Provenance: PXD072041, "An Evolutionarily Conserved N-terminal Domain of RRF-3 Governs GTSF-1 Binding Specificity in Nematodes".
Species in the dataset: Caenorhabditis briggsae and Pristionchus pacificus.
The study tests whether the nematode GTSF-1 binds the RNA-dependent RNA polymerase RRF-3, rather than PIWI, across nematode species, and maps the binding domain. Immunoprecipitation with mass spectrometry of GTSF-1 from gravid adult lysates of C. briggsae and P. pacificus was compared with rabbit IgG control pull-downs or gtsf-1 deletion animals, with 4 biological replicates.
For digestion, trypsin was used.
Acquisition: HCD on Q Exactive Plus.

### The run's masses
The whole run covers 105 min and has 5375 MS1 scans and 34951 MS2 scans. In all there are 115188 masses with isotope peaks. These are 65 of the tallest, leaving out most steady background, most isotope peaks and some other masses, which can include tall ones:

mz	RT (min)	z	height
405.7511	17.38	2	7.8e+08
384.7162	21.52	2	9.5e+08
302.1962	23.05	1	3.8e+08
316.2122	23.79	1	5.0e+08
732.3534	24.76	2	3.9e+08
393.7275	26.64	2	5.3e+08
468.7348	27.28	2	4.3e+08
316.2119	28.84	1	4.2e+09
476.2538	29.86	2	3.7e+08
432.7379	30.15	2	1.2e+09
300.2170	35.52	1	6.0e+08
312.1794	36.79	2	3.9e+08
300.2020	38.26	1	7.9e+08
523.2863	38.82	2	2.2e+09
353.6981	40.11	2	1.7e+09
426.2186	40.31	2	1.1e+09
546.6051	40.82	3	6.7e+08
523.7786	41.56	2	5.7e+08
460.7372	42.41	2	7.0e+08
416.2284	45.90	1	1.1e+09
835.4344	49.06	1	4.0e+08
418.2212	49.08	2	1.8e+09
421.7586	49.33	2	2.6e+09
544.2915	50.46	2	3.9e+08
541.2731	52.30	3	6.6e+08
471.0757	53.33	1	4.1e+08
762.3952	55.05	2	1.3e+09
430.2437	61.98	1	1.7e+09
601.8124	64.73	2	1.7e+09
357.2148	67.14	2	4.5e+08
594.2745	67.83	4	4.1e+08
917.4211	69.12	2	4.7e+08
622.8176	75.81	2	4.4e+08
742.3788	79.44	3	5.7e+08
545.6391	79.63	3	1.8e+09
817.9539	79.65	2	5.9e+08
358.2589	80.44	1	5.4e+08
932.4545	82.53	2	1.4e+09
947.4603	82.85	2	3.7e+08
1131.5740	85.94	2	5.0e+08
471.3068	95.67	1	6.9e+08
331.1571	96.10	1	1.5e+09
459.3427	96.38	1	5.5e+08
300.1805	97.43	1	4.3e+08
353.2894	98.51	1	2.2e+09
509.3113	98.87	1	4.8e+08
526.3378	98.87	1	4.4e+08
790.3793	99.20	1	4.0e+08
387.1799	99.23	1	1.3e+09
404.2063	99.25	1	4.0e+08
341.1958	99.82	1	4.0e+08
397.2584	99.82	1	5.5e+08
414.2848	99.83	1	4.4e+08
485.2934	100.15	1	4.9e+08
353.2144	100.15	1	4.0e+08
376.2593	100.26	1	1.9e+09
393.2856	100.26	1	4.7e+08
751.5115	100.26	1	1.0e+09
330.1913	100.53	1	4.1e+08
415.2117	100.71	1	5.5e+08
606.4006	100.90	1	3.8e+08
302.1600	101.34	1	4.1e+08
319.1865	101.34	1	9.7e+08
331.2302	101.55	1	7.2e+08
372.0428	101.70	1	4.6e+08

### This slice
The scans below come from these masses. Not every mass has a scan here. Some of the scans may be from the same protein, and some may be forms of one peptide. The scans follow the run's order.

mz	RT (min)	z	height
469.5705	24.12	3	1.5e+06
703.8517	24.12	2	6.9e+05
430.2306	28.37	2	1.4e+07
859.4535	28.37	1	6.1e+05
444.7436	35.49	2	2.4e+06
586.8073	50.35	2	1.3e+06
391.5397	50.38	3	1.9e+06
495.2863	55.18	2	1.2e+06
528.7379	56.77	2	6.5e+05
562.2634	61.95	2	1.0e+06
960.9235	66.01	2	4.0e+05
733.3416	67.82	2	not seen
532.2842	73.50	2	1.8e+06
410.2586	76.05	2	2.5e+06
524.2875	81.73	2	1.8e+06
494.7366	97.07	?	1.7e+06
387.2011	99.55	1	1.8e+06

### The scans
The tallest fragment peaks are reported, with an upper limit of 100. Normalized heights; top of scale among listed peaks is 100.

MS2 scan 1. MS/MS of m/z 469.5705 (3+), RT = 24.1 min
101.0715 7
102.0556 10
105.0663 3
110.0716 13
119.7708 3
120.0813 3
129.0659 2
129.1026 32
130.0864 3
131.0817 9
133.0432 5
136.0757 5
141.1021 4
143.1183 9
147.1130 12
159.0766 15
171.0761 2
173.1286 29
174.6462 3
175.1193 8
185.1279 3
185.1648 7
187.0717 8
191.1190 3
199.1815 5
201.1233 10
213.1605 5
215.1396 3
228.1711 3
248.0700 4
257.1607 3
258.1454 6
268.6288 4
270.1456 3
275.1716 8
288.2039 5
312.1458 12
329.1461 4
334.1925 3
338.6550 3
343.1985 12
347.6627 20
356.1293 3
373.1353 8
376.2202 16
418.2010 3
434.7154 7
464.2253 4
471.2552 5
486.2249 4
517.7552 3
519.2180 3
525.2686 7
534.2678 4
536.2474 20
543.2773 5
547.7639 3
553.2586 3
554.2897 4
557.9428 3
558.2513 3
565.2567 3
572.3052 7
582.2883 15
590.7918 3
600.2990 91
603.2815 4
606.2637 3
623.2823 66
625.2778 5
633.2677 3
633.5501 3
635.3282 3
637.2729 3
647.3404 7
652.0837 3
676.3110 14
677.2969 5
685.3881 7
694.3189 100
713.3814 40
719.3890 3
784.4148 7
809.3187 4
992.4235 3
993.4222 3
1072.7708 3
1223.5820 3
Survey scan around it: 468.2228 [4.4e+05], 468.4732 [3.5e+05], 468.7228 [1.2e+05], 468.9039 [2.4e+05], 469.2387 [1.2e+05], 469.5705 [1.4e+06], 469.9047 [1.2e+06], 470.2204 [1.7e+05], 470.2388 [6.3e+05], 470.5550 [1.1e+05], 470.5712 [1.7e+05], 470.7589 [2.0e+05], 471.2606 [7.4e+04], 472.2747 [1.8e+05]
Ion assignments:
ion	m/z
y1	147.1130
y2	275.1716
y3	376.2202
y4	536.2474
y4(2+)	268.6288
y5	623.2823
y5(2+)	312.1458
y6	694.3189
y6(2+)	347.6627
b2	228.1711
b5	543.2773
b6	600.2990
b7	713.3814
b8	784.4148
y1-H2O	129.1026
y1-NH3	130.0864
y2-H2O	257.1607
y2-NH3	258.1454
y4-NH3	519.2180
y6-H2O	676.3110
y6-NH3	677.2969
y6-H2O(2+)	338.6550
b5-H2O	525.2686
b6-H2O	582.2883
b11-NH3(2+)	558.2513
a6	572.3052
a7	685.3881
int(AS-CO)	131.0817
int(AS)	159.0766
int(IA)	185.1279
int(EG)	187.0717
int(SC(cam))	248.0700
int(EGEG)	373.1353
imm Q	101.0715
imm E	102.0556
imm C(cam)	133.0432
First choice: KVEGEGIASC(cam)TQK (prob. 99%)
From: Aspartate--tRNA ligase, cytoplasmic (WBGene00090213, A0A2A6BQB3, Pristionchus pacificus)

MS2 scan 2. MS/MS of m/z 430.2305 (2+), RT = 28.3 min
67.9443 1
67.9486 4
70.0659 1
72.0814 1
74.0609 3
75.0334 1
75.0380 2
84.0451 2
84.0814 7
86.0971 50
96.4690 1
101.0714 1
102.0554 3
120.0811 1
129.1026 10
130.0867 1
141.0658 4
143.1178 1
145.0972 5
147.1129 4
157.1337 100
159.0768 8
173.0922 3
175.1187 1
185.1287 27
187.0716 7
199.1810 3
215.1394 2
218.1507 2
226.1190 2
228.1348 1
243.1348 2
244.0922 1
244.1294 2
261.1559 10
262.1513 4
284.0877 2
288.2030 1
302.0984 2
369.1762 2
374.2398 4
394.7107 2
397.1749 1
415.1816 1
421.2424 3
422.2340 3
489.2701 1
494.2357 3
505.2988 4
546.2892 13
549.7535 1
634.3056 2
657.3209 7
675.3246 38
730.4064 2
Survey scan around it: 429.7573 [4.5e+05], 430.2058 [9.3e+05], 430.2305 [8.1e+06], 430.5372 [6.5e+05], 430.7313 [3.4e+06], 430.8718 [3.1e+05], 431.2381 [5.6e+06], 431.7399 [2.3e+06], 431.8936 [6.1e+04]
Ion assignments:
ion	m/z
y1	175.1187
y2	288.2030
y4	546.2892
y5	675.3246
y6(2+)	394.7107
b2	185.1287
y5-H2O	657.3209
a2	157.1337
int(LE-CO)	215.1394
int(LE)	243.1348
imm E-H2O	84.0451
imm L/I	86.0971
imm E	102.0554
First choice: ALEEELR (prob. 90%)
From: Protein CBG05028 (CBG05028, A8WZ05, Caenorhabditis briggsae)

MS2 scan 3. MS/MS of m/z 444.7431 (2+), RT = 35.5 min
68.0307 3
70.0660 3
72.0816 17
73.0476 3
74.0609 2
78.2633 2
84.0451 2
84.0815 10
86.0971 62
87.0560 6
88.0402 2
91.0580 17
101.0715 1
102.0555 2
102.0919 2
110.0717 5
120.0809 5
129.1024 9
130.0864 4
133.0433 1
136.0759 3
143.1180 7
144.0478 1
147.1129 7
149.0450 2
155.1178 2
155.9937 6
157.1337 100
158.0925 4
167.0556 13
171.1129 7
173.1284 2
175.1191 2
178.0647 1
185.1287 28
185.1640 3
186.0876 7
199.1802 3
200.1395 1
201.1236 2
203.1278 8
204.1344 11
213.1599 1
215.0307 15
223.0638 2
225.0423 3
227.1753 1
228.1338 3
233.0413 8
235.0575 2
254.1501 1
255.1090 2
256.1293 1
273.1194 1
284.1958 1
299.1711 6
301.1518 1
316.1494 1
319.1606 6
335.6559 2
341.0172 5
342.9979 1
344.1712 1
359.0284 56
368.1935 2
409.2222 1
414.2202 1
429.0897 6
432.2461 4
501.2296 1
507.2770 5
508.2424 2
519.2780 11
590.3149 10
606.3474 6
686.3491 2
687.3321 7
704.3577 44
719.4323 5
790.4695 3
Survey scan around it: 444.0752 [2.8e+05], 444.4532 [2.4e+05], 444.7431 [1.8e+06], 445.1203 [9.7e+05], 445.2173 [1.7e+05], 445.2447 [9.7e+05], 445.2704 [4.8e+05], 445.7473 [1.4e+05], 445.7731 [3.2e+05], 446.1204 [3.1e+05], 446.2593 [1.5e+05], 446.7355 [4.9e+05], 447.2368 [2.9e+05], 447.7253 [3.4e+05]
Ion assignments:
ion	m/z
y1	147.1129
y2	204.1344
y3	319.1606
y4	432.2461
y5	519.2780
y6	590.3149
y7	704.3577
y8(2+)	409.2222
b2	185.1287
b3	299.1711
y1-H2O	129.1024
y1-NH3	130.0864
y3-H2O	301.1518
y7-H2O	686.3491
y7-NH3	687.3321
y7-NH3(2+)	344.1712
a2	157.1337
int(NA-CO)	158.0925
int(SL-CO)	173.1284
int(NA)	186.0876
int(IN-CO)	200.1395
int(SL)	201.1236
int(IN)	228.1338
int(NAS-H2O)	255.1090
int(NAS)	273.1194
int(SLD)	316.1494
imm K-NH3	84.0815
imm L/I	86.0971
imm N	87.0560
imm D	88.0402
First choice: AINASLDGK (prob. 99%)
From: Aspartate--tRNA ligase, cytoplasmic (WBGene00090213, A0A2A6BQB3, Pristionchus pacificus)

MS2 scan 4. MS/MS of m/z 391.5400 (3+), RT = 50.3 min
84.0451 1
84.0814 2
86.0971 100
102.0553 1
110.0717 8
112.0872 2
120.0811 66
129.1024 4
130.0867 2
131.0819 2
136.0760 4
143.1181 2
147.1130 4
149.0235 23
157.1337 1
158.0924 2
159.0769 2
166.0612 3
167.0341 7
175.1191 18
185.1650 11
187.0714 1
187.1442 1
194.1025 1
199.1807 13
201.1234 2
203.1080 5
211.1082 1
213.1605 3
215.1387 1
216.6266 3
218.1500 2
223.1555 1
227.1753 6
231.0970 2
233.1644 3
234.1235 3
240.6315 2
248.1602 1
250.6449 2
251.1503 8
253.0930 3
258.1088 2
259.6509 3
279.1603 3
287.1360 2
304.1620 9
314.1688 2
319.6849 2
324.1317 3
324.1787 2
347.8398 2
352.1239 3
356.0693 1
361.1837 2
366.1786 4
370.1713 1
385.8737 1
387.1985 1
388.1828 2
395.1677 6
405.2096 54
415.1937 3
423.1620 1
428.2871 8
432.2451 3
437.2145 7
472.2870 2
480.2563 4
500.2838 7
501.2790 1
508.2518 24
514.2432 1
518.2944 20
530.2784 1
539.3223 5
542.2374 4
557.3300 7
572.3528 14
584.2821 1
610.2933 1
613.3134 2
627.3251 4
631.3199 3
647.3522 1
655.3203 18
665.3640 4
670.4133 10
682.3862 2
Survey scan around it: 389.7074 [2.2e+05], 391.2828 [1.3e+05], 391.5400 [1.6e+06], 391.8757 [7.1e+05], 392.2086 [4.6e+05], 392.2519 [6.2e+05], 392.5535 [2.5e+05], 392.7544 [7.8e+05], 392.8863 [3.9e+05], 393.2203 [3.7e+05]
Ion assignments:
ion	m/z
y1	175.1191
y2	304.1620
y3	405.2096
y3(2+)	203.1080
y4	518.2944
y4(2+)	259.6509
y5	665.3640
b2	251.1503
b3	366.1786
b4	437.2145
b5	508.2518
b6	655.3203
y1-NH3	158.0924
y2-NH3	287.1360
y3-H2O	387.1985
y3-NH3	388.1828
y3-H2O(2+)	194.1025
y4-H2O	500.2838
y4-H2O(2+)	250.6449
y5-H2O	647.3522
y5-H2O(2+)	324.1787
a2	223.1555
a5	480.2563
a6	627.3251
int(DA-CO)	159.0769
int(DA)	187.0714
int(LT-CO)	187.1442
int(LT)	215.1387
int(TE)	231.0970
int(HD)	253.0930
int(DAA)	258.1088
int(HDA)	324.1317
int(HDAA)	395.1677
imm E-H2O	84.0451
imm L/I	86.0971
imm E	102.0553
imm H	110.0717
imm R-NH3	112.0872
imm F	120.0811
First choice: IHDAAFLTER (prob. 99%)
From: Aspartate--tRNA ligase, cytoplasmic (WBGene00090213, A0A2A6BQB3, Pristionchus pacificus)

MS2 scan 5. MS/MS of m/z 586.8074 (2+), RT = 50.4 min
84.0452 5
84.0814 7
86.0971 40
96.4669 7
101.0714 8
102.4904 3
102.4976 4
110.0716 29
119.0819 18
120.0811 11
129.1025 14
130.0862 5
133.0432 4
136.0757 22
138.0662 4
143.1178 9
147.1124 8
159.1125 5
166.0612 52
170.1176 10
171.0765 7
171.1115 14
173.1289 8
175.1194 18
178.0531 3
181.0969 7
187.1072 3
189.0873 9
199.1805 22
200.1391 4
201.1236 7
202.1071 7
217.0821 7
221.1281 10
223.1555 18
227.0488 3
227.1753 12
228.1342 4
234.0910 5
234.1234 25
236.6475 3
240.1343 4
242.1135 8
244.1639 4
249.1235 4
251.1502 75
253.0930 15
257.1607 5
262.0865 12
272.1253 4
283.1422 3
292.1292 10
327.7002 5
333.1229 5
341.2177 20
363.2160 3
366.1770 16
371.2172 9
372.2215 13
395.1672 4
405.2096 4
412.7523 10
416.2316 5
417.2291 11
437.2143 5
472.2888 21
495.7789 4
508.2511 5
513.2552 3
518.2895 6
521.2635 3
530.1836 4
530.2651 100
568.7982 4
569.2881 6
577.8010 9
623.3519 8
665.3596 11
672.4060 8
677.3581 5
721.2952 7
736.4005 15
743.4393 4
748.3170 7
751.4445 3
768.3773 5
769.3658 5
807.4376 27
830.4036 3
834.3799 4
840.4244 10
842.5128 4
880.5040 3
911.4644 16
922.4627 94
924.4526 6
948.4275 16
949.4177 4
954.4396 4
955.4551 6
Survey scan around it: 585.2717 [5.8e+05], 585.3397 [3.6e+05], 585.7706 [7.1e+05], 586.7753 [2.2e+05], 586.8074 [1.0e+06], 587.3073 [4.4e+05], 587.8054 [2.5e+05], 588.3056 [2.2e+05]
Same neutral mass as scan 4, in a different charge state and at about the same time. Recurring here: that scan's b2, b3, b4, b5, y1, y3, y4 and y5.
Ion assignments:
ion	m/z
y1	175.1194
y3	405.2096
y4	518.2895
y5	665.3596
y6	736.4005
y7	807.4376
y8	922.4627
y9(2+)	530.2651
b2	251.1502
b3	366.1770
b4	437.2143
b5	508.2511
y9-H2O(2+)	521.2635
a2	223.1555
precursor-H2O(2+)	577.8010
int(HD)	253.0930
int(HDAA)	395.1672
imm E-H2O	84.0452
imm L/I	86.0971
imm H	110.0716
imm F	120.0811
First choice: IHDAAFLTER (prob. 99%)
From: Aspartate--tRNA ligase, cytoplasmic (WBGene00090213, A0A2A6BQB3, Pristionchus pacificus)

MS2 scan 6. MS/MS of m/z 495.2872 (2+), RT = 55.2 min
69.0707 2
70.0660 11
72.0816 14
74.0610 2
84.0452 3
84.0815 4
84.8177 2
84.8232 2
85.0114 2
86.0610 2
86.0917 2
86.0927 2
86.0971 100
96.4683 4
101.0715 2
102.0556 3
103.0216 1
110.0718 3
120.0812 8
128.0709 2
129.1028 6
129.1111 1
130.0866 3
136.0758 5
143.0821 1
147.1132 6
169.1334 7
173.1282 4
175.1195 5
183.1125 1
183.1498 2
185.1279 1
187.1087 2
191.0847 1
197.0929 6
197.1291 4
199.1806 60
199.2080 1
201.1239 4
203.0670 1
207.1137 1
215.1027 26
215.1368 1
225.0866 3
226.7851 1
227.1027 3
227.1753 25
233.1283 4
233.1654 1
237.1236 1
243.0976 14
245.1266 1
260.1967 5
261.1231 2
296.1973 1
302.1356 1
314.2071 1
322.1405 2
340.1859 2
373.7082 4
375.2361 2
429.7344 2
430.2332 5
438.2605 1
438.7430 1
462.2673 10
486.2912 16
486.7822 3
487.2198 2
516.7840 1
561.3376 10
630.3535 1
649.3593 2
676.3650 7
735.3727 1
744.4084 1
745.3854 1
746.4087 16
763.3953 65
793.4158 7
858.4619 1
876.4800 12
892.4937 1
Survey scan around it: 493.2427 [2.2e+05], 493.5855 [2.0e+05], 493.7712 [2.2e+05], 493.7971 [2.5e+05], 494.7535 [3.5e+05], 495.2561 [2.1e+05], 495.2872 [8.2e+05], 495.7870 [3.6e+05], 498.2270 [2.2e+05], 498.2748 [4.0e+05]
Ion assignments:
ion	m/z
y1	175.1195
y3	375.2361
y4	462.2673
y5	561.3376
y6	676.3650
y7	763.3953
y8	876.4800
y8(2+)	438.7430
b2	227.1753
b3	314.2071
y2-NH3	245.1266
y7-H2O	745.3854
y8-H2O	858.4619
y8-H2O(2+)	429.7344
y8-NH3(2+)	430.2332
b3-H2O	296.1973
a2	199.1806
int(LS-CO)	173.1282
int(LS-H2O)	183.1125
int(VS)	187.1087
int(LS)	201.1239
int(SD)	203.0670
int(DV)	215.1027
int(SDV)	302.1356
imm V	72.0816
imm L/I	86.0971
First choice: ILSDVSISR (prob. 95%)
From: Transmembrane protein 98 (WBGene00203574, A0A2A6BLC2, Pristionchus pacificus)

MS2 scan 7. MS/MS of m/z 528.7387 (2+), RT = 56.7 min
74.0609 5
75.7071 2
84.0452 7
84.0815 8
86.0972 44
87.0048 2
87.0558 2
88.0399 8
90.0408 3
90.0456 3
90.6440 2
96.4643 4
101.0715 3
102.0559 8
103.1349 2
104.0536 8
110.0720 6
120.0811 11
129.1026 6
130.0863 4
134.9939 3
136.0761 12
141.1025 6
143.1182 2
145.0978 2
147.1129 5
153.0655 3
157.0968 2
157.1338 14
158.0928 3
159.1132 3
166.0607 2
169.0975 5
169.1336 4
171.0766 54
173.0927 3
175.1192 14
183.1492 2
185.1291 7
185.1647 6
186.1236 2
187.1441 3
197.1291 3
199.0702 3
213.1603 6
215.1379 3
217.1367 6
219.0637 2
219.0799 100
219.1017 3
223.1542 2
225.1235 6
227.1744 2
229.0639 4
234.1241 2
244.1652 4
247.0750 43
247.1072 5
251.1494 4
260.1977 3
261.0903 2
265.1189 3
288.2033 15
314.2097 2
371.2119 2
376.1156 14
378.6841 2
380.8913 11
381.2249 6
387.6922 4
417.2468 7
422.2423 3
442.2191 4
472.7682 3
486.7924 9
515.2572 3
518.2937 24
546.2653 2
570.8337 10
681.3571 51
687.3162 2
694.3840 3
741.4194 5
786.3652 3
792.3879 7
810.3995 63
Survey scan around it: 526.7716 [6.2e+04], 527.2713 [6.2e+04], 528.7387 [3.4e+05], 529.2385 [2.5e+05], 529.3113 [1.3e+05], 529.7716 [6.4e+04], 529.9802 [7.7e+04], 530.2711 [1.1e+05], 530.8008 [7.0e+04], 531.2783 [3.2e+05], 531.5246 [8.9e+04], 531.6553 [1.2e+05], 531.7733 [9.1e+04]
Ion assignments:
ion	m/z
y1	175.1192
y2	288.2033
y3	417.2468
y4	518.2937
y5	681.3571
y6	810.3995
b2	247.0750
b3	376.1156
y1-NH3	158.0928
y6-H2O	792.3879
b2-H2O	229.0639
a1	88.0399
a2	219.0799
int(YT-H2O)	247.1072
int(ME)	261.0903
int(YT)	265.1189
imm T	74.0609
imm E-H2O	84.0452
imm L/I	86.0972
imm E	102.0559
imm M	104.0536
imm Y	136.0761
First choice: DMEYTELR (prob. 99%)
From: Aspartate--tRNA ligase, cytoplasmic (WBGene00090213, A0A2A6BQB3, Pristionchus pacificus)

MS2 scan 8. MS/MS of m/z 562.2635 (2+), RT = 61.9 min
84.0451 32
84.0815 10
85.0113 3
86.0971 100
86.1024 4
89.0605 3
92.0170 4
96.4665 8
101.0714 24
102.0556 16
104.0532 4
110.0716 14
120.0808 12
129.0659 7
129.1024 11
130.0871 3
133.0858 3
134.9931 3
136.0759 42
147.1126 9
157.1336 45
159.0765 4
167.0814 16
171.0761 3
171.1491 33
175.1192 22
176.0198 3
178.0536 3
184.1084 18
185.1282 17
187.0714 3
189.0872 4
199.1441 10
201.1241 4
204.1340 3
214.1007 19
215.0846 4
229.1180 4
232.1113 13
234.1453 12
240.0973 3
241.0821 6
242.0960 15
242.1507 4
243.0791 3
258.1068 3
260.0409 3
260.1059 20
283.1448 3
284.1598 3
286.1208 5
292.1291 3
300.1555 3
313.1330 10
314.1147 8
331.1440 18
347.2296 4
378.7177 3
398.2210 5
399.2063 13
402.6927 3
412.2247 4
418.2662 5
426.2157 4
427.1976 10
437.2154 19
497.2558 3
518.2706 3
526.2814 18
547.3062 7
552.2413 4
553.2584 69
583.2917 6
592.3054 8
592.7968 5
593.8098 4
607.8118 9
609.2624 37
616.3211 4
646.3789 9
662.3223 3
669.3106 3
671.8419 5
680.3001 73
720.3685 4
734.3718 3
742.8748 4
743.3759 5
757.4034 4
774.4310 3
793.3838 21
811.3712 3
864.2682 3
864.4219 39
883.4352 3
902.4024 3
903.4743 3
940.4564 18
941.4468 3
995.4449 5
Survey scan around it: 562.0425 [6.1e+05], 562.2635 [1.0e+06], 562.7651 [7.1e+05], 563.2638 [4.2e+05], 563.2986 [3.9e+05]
Ion assignments:
ion	m/z
y1	175.1192
y3	437.2154
y4	552.2413
y5	609.2624
y6	680.3001
y7	793.3838
y8	864.4219
b2	260.1059
b3	331.1440
b2-H2O	242.0960
b2-NH3	243.0791
b3-H2O	313.1330
b3-NH3	314.1147
b4-H2O	426.2157
b4-NH3	427.1976
b5-H2O	497.2558
a1	101.0714
a2	232.1113
precursor-H2O(2+)	553.2584
int(AG)	129.0659
int(AI-CO)	157.1336
int(AI)	185.1282
int(IAG)	242.1507
imm Q-NH3	84.0451
imm L/I	86.0971
imm M	104.0532
imm F	120.0808
First choice: QMAIAGDFDR (prob. 99%)
From: Aspartate--tRNA ligase, cytoplasmic (WBGene00090213, A0A2A6BQB3, Pristionchus pacificus)

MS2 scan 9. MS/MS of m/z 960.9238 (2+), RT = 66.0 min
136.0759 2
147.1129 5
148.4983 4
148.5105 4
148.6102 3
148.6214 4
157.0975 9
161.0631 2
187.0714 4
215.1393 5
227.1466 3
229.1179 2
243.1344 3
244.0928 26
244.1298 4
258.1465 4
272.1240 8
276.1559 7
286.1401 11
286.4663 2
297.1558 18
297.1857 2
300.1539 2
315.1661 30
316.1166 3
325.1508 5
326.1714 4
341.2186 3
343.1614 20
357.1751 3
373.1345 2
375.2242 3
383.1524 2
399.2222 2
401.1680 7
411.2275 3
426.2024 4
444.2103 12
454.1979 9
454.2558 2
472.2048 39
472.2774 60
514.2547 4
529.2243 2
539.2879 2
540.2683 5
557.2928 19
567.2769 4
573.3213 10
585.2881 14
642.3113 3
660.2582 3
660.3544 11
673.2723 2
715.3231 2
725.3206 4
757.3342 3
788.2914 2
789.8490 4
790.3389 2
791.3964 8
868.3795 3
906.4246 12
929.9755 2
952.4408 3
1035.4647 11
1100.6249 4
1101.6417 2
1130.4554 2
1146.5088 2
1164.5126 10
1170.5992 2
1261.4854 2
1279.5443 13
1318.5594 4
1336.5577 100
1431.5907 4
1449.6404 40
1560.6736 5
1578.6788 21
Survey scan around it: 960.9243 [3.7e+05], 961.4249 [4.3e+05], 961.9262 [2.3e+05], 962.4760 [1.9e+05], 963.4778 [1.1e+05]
Ion assignments:
ion	m/z
y1	147.1129
y2	276.1559
y3	375.2242
y4	472.2774
y5	573.3213
y6	660.3544
y7	791.3964
y8	906.4246
y9	1035.4647
y10	1164.5126
y11	1279.5443
y12	1336.5577
y13	1449.6404
y13(2+)	725.3206
y14	1578.6788
y14(2+)	789.8490
b2	187.0714
b3	244.0928
b4	343.1614
b5	472.2048
b6	585.2881
b7	642.3113
b8	757.3342
b11	1130.4554
b12	1261.4854
y2-H2O	258.1465
y10-H2O	1146.5088
y12-H2O	1318.5594
y14-H2O	1560.6736
b4-H2O	325.1508
b5-H2O	454.1979
b6-H2O	567.2769
a4	315.1661
a5	444.2103
a6	557.2928
int(GV)	157.0975
int(EI-CO)	215.1393
int(VE)	229.1179
int(EI)	243.1344
int(DGV)	272.1240
int(GVE)	286.1401
int(EIG)	300.1539
int(PVE)	326.1714
int(GVEI)	399.2222
int(DGVE)	401.1680
First choice: ADGVEIGDEEDMSTPVEK (prob. 99%)
From: Aspartate--tRNA ligase, cytoplasmic (WBGene00090213, A0A2A6BQB3, Pristionchus pacificus)

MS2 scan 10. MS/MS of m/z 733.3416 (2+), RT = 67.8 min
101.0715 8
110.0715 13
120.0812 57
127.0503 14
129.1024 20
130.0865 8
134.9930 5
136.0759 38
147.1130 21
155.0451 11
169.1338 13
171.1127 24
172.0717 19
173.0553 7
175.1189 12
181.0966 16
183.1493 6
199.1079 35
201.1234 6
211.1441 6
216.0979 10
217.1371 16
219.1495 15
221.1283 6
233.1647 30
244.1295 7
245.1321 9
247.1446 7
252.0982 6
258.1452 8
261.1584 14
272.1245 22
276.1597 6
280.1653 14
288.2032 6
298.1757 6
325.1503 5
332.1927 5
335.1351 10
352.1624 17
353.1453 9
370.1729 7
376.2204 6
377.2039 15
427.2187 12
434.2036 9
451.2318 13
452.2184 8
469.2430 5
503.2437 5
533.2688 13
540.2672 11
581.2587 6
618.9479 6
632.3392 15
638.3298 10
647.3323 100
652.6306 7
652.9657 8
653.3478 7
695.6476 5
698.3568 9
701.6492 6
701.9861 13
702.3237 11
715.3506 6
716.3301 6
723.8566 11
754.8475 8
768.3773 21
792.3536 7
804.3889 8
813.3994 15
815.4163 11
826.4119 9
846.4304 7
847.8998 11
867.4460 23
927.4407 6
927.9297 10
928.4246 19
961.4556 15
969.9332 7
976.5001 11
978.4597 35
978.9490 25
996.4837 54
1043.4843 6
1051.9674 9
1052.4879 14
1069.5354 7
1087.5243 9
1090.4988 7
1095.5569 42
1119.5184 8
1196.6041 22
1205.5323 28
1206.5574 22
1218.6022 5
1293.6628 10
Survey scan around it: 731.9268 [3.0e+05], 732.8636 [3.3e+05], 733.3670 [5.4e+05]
Ion assignments:
ion	m/z
y1	175.1189
y5	533.2688
y6	632.3392
y8	846.4304
y9	961.4556
y10	1090.4988
y11	1205.5323
b2	261.1584
a2	233.1647
imm F	120.0812
First choice: FLDEDDVVAGETR (prob. 85%)
From: tRNA synthetase (WBGene00099520, A0A2A6B693, Pristionchus pacificus)
Probably mixed in: GNPTVEVDLYTEK (2+, m/z 732.87): y1 147.1130, b2 172.0717, b4 370.1729, y3 377.2039, b5 469.2430, y4 540.2672, y5 653.3478, y6 768.3773, y7 867.4460, y8 996.4837, y9 1095.5569, y10 1196.6041, y11 1293.6628

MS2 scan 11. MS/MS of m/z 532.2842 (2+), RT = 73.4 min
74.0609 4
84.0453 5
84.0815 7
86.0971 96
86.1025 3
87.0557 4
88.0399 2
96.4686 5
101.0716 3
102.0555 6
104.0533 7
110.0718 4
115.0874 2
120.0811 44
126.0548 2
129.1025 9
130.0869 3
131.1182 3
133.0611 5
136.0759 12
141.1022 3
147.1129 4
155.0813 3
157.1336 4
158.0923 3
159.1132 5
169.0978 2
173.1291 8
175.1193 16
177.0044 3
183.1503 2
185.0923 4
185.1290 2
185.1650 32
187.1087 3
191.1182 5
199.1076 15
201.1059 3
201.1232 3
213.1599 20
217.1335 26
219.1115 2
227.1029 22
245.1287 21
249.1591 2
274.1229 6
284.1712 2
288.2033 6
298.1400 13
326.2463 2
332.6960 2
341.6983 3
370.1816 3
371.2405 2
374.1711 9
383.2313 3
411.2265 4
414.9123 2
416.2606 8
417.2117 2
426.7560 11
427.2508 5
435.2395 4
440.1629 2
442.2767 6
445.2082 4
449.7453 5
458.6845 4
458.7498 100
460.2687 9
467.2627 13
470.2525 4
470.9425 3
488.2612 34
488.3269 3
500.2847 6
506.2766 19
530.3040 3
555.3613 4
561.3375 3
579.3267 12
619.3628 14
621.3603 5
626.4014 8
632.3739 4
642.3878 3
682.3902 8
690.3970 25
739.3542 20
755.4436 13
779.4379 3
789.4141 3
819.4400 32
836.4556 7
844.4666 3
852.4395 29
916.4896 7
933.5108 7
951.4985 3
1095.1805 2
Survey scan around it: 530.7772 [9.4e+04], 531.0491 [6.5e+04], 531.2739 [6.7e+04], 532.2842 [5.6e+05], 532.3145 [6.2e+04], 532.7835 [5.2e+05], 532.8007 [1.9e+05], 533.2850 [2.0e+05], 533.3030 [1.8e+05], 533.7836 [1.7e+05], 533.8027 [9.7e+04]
Ion assignments:
ion	m/z
y1	175.1193
y2	288.2033
y3	435.2395
y4	506.2766
y5	619.3628
y6	690.3970
y7	819.4400
y8	916.4896
y8(2+)	458.7498
b2	245.1287
b3	374.1711
b4	445.2082
y1-NH3	158.0923
y3-CH4SO	371.2405
y4-CH4SO	442.2767
y5-CH4SO	555.3613
y6-CH4SO	626.4014
y7-CH4SO	755.4436
y8-H2O(2+)	449.7453
a2	217.1335
a4	417.2117
precursor-CH4SO(2+)	500.2847
int(AI-CO)	157.1336
int(AI)	185.1290
int(PE-CO)	199.1076
int(PE)	227.1029
int(PEA)	298.1400
int(PEAI)	411.2265
imm E-H2O	84.0453
imm L/I	86.0971
imm E	102.0555
imm M	104.0533
imm F	120.0811
First choice: FPEAIAM(ox)LR (prob. 99%)
From: Aspartate--tRNA ligase, cytoplasmic (WBGene00090213, A0A2A6BQB3, Pristionchus pacificus)

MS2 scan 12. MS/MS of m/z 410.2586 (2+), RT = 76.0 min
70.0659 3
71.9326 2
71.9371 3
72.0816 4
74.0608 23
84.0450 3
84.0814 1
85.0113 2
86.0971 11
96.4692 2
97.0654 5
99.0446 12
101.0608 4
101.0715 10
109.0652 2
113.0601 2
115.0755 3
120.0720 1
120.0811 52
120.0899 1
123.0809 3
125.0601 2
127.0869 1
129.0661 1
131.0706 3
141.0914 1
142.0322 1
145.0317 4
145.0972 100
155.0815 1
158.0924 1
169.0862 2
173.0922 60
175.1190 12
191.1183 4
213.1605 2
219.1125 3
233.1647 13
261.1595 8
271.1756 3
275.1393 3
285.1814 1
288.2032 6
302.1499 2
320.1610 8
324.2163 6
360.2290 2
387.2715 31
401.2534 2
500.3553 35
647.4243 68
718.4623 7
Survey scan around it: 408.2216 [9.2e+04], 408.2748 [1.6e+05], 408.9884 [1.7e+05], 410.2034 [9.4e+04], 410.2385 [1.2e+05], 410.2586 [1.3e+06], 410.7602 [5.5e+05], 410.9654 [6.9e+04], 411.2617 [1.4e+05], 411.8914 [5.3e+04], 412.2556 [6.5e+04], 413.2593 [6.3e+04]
Ion assignments:
ion	m/z
y1	175.1190
y2	288.2032
y3	387.2715
y4	500.3553
y5	647.4243
y5(2+)	324.2163
y6	718.4623
b2	173.0922
b3	320.1610
y1-NH3	158.0924
y2-NH3	271.1756
b2-H2O	155.0815
b3-H2O	302.1499
a1	74.0608
a2	145.0972
precursor-H2O(2+)	401.2534
int(AF-CO)	191.1183
int(LV)	213.1605
int(AF)	219.1125
int(FL-CO)	233.1647
int(FL)	261.1595
int(FLV)	360.2290
imm V	72.0816
imm L/I	86.0971
imm F	120.0811
First choice: TAFLVLR (prob. 99%)
From: Aspartate--tRNA ligase, cytoplasmic (WBGene00090213, A0A2A6BQB3, Pristionchus pacificus)

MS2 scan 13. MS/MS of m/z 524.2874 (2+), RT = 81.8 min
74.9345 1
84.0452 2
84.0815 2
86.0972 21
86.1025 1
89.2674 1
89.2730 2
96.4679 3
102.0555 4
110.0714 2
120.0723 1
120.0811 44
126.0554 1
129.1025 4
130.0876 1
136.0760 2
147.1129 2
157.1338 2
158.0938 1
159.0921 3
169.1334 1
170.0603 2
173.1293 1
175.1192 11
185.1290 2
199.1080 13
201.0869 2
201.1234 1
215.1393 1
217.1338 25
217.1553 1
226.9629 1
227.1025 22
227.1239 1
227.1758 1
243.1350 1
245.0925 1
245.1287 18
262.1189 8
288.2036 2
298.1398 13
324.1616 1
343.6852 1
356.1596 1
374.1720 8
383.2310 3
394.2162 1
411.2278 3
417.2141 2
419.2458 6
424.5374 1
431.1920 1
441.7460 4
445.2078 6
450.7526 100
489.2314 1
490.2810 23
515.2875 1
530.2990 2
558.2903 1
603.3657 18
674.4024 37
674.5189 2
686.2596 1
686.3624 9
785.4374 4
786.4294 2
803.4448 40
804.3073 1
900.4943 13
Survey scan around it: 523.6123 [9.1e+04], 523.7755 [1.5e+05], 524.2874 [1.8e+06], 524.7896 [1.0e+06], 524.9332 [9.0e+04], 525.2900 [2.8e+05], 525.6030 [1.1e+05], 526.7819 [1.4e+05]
Compared with scan 11, the neutral mass is about 15.99 Da lighter. Recurring here: that scan's b2, b3, b4, y1 and y2. Moved by the same mass: scan 11's y3 to 419.2458, y4 to 490.2810, y5 to 603.3657, y6 to 674.4024, y7 to 803.4448.
Ion assignments:
ion	m/z
y1	175.1192
y2	288.2036
y3	419.2458
y4	490.2810
y5	603.3657
y6	674.4024
y7	803.4448
y8	900.4943
y8(2+)	450.7526
b2	245.1287
b3	374.1720
b4	445.2078
b5	558.2903
y1-NH3	158.0938
y7-H2O	785.4374
y8-H2O(2+)	441.7460
b3-H2O	356.1596
a2	217.1338
a4	417.2141
a5	530.2990
int(AI-CO)	157.1338
int(AI)	185.1290
int(PE-CO)	199.1080
int(EA)	201.0869
int(PE)	227.1025
int(PEA)	298.1398
imm E-H2O	84.0452
imm L/I	86.0972
imm E	102.0555
imm F	120.0811
First choice: FPEAIAMLR (prob. 99%)
From: Aspartate--tRNA ligase, cytoplasmic (WBGene00090213, A0A2A6BQB3, Pristionchus pacificus)

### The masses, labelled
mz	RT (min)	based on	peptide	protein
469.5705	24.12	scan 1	KVEGEGIASC(cam)TQK	Aspartate--tRNA ligase, cytoplasmic (A0A2A6BQB3)
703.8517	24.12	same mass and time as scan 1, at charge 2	KVEGEGIASC(cam)TQK	Aspartate--tRNA ligase, cytoplasmic (A0A2A6BQB3)
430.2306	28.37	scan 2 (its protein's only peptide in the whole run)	ALEEELR	Protein CBG05028 (A8WZ05) (rests on one peptide)
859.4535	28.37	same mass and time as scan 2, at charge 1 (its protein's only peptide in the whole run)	ALEEELR	Protein CBG05028 (A8WZ05) (rests on one peptide)
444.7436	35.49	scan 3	AINASLDGK	Aspartate--tRNA ligase, cytoplasmic (A0A2A6BQB3)
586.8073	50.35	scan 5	IHDAAFLTER	Aspartate--tRNA ligase, cytoplasmic (A0A2A6BQB3)
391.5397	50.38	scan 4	IHDAAFLTER	Aspartate--tRNA ligase, cytoplasmic (A0A2A6BQB3)
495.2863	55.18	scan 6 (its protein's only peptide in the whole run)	ILSDVSISR	Transmembrane protein 98 (A0A2A6BLC2) (rests on one peptide)
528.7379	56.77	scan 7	DMEYTELR	Aspartate--tRNA ligase, cytoplasmic (A0A2A6BQB3)
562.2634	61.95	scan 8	QMAIAGDFDR	Aspartate--tRNA ligase, cytoplasmic (A0A2A6BQB3)
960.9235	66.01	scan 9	ADGVEIGDEEDMSTPVEK	Aspartate--tRNA ligase, cytoplasmic (A0A2A6BQB3)
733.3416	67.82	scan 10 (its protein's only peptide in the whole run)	FLDEDDVVAGETR	tRNA synthetase (A0A2A6B693) (rests on one peptide)
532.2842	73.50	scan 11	FPEAIAM(ox)LR	Aspartate--tRNA ligase, cytoplasmic (A0A2A6BQB3)
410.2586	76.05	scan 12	TAFLVLR	Aspartate--tRNA ligase, cytoplasmic (A0A2A6BQB3)
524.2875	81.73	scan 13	FPEAIAMLR	Aspartate--tRNA ligase, cytoplasmic (A0A2A6BQB3)
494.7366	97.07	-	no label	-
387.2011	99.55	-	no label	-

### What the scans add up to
- Scans 1, 3, 4, 5, 7, 8, 9, 11, 12 and 13: 8 peptides of Aspartate--tRNA ligase, cytoplasmic (WBGene00090213, A0A2A6BQB3, Pristionchus pacificus). These scans cover residues 59-75, 92-98, 139-151, 271-280, 364-390 and 448-457 of its 517 residues.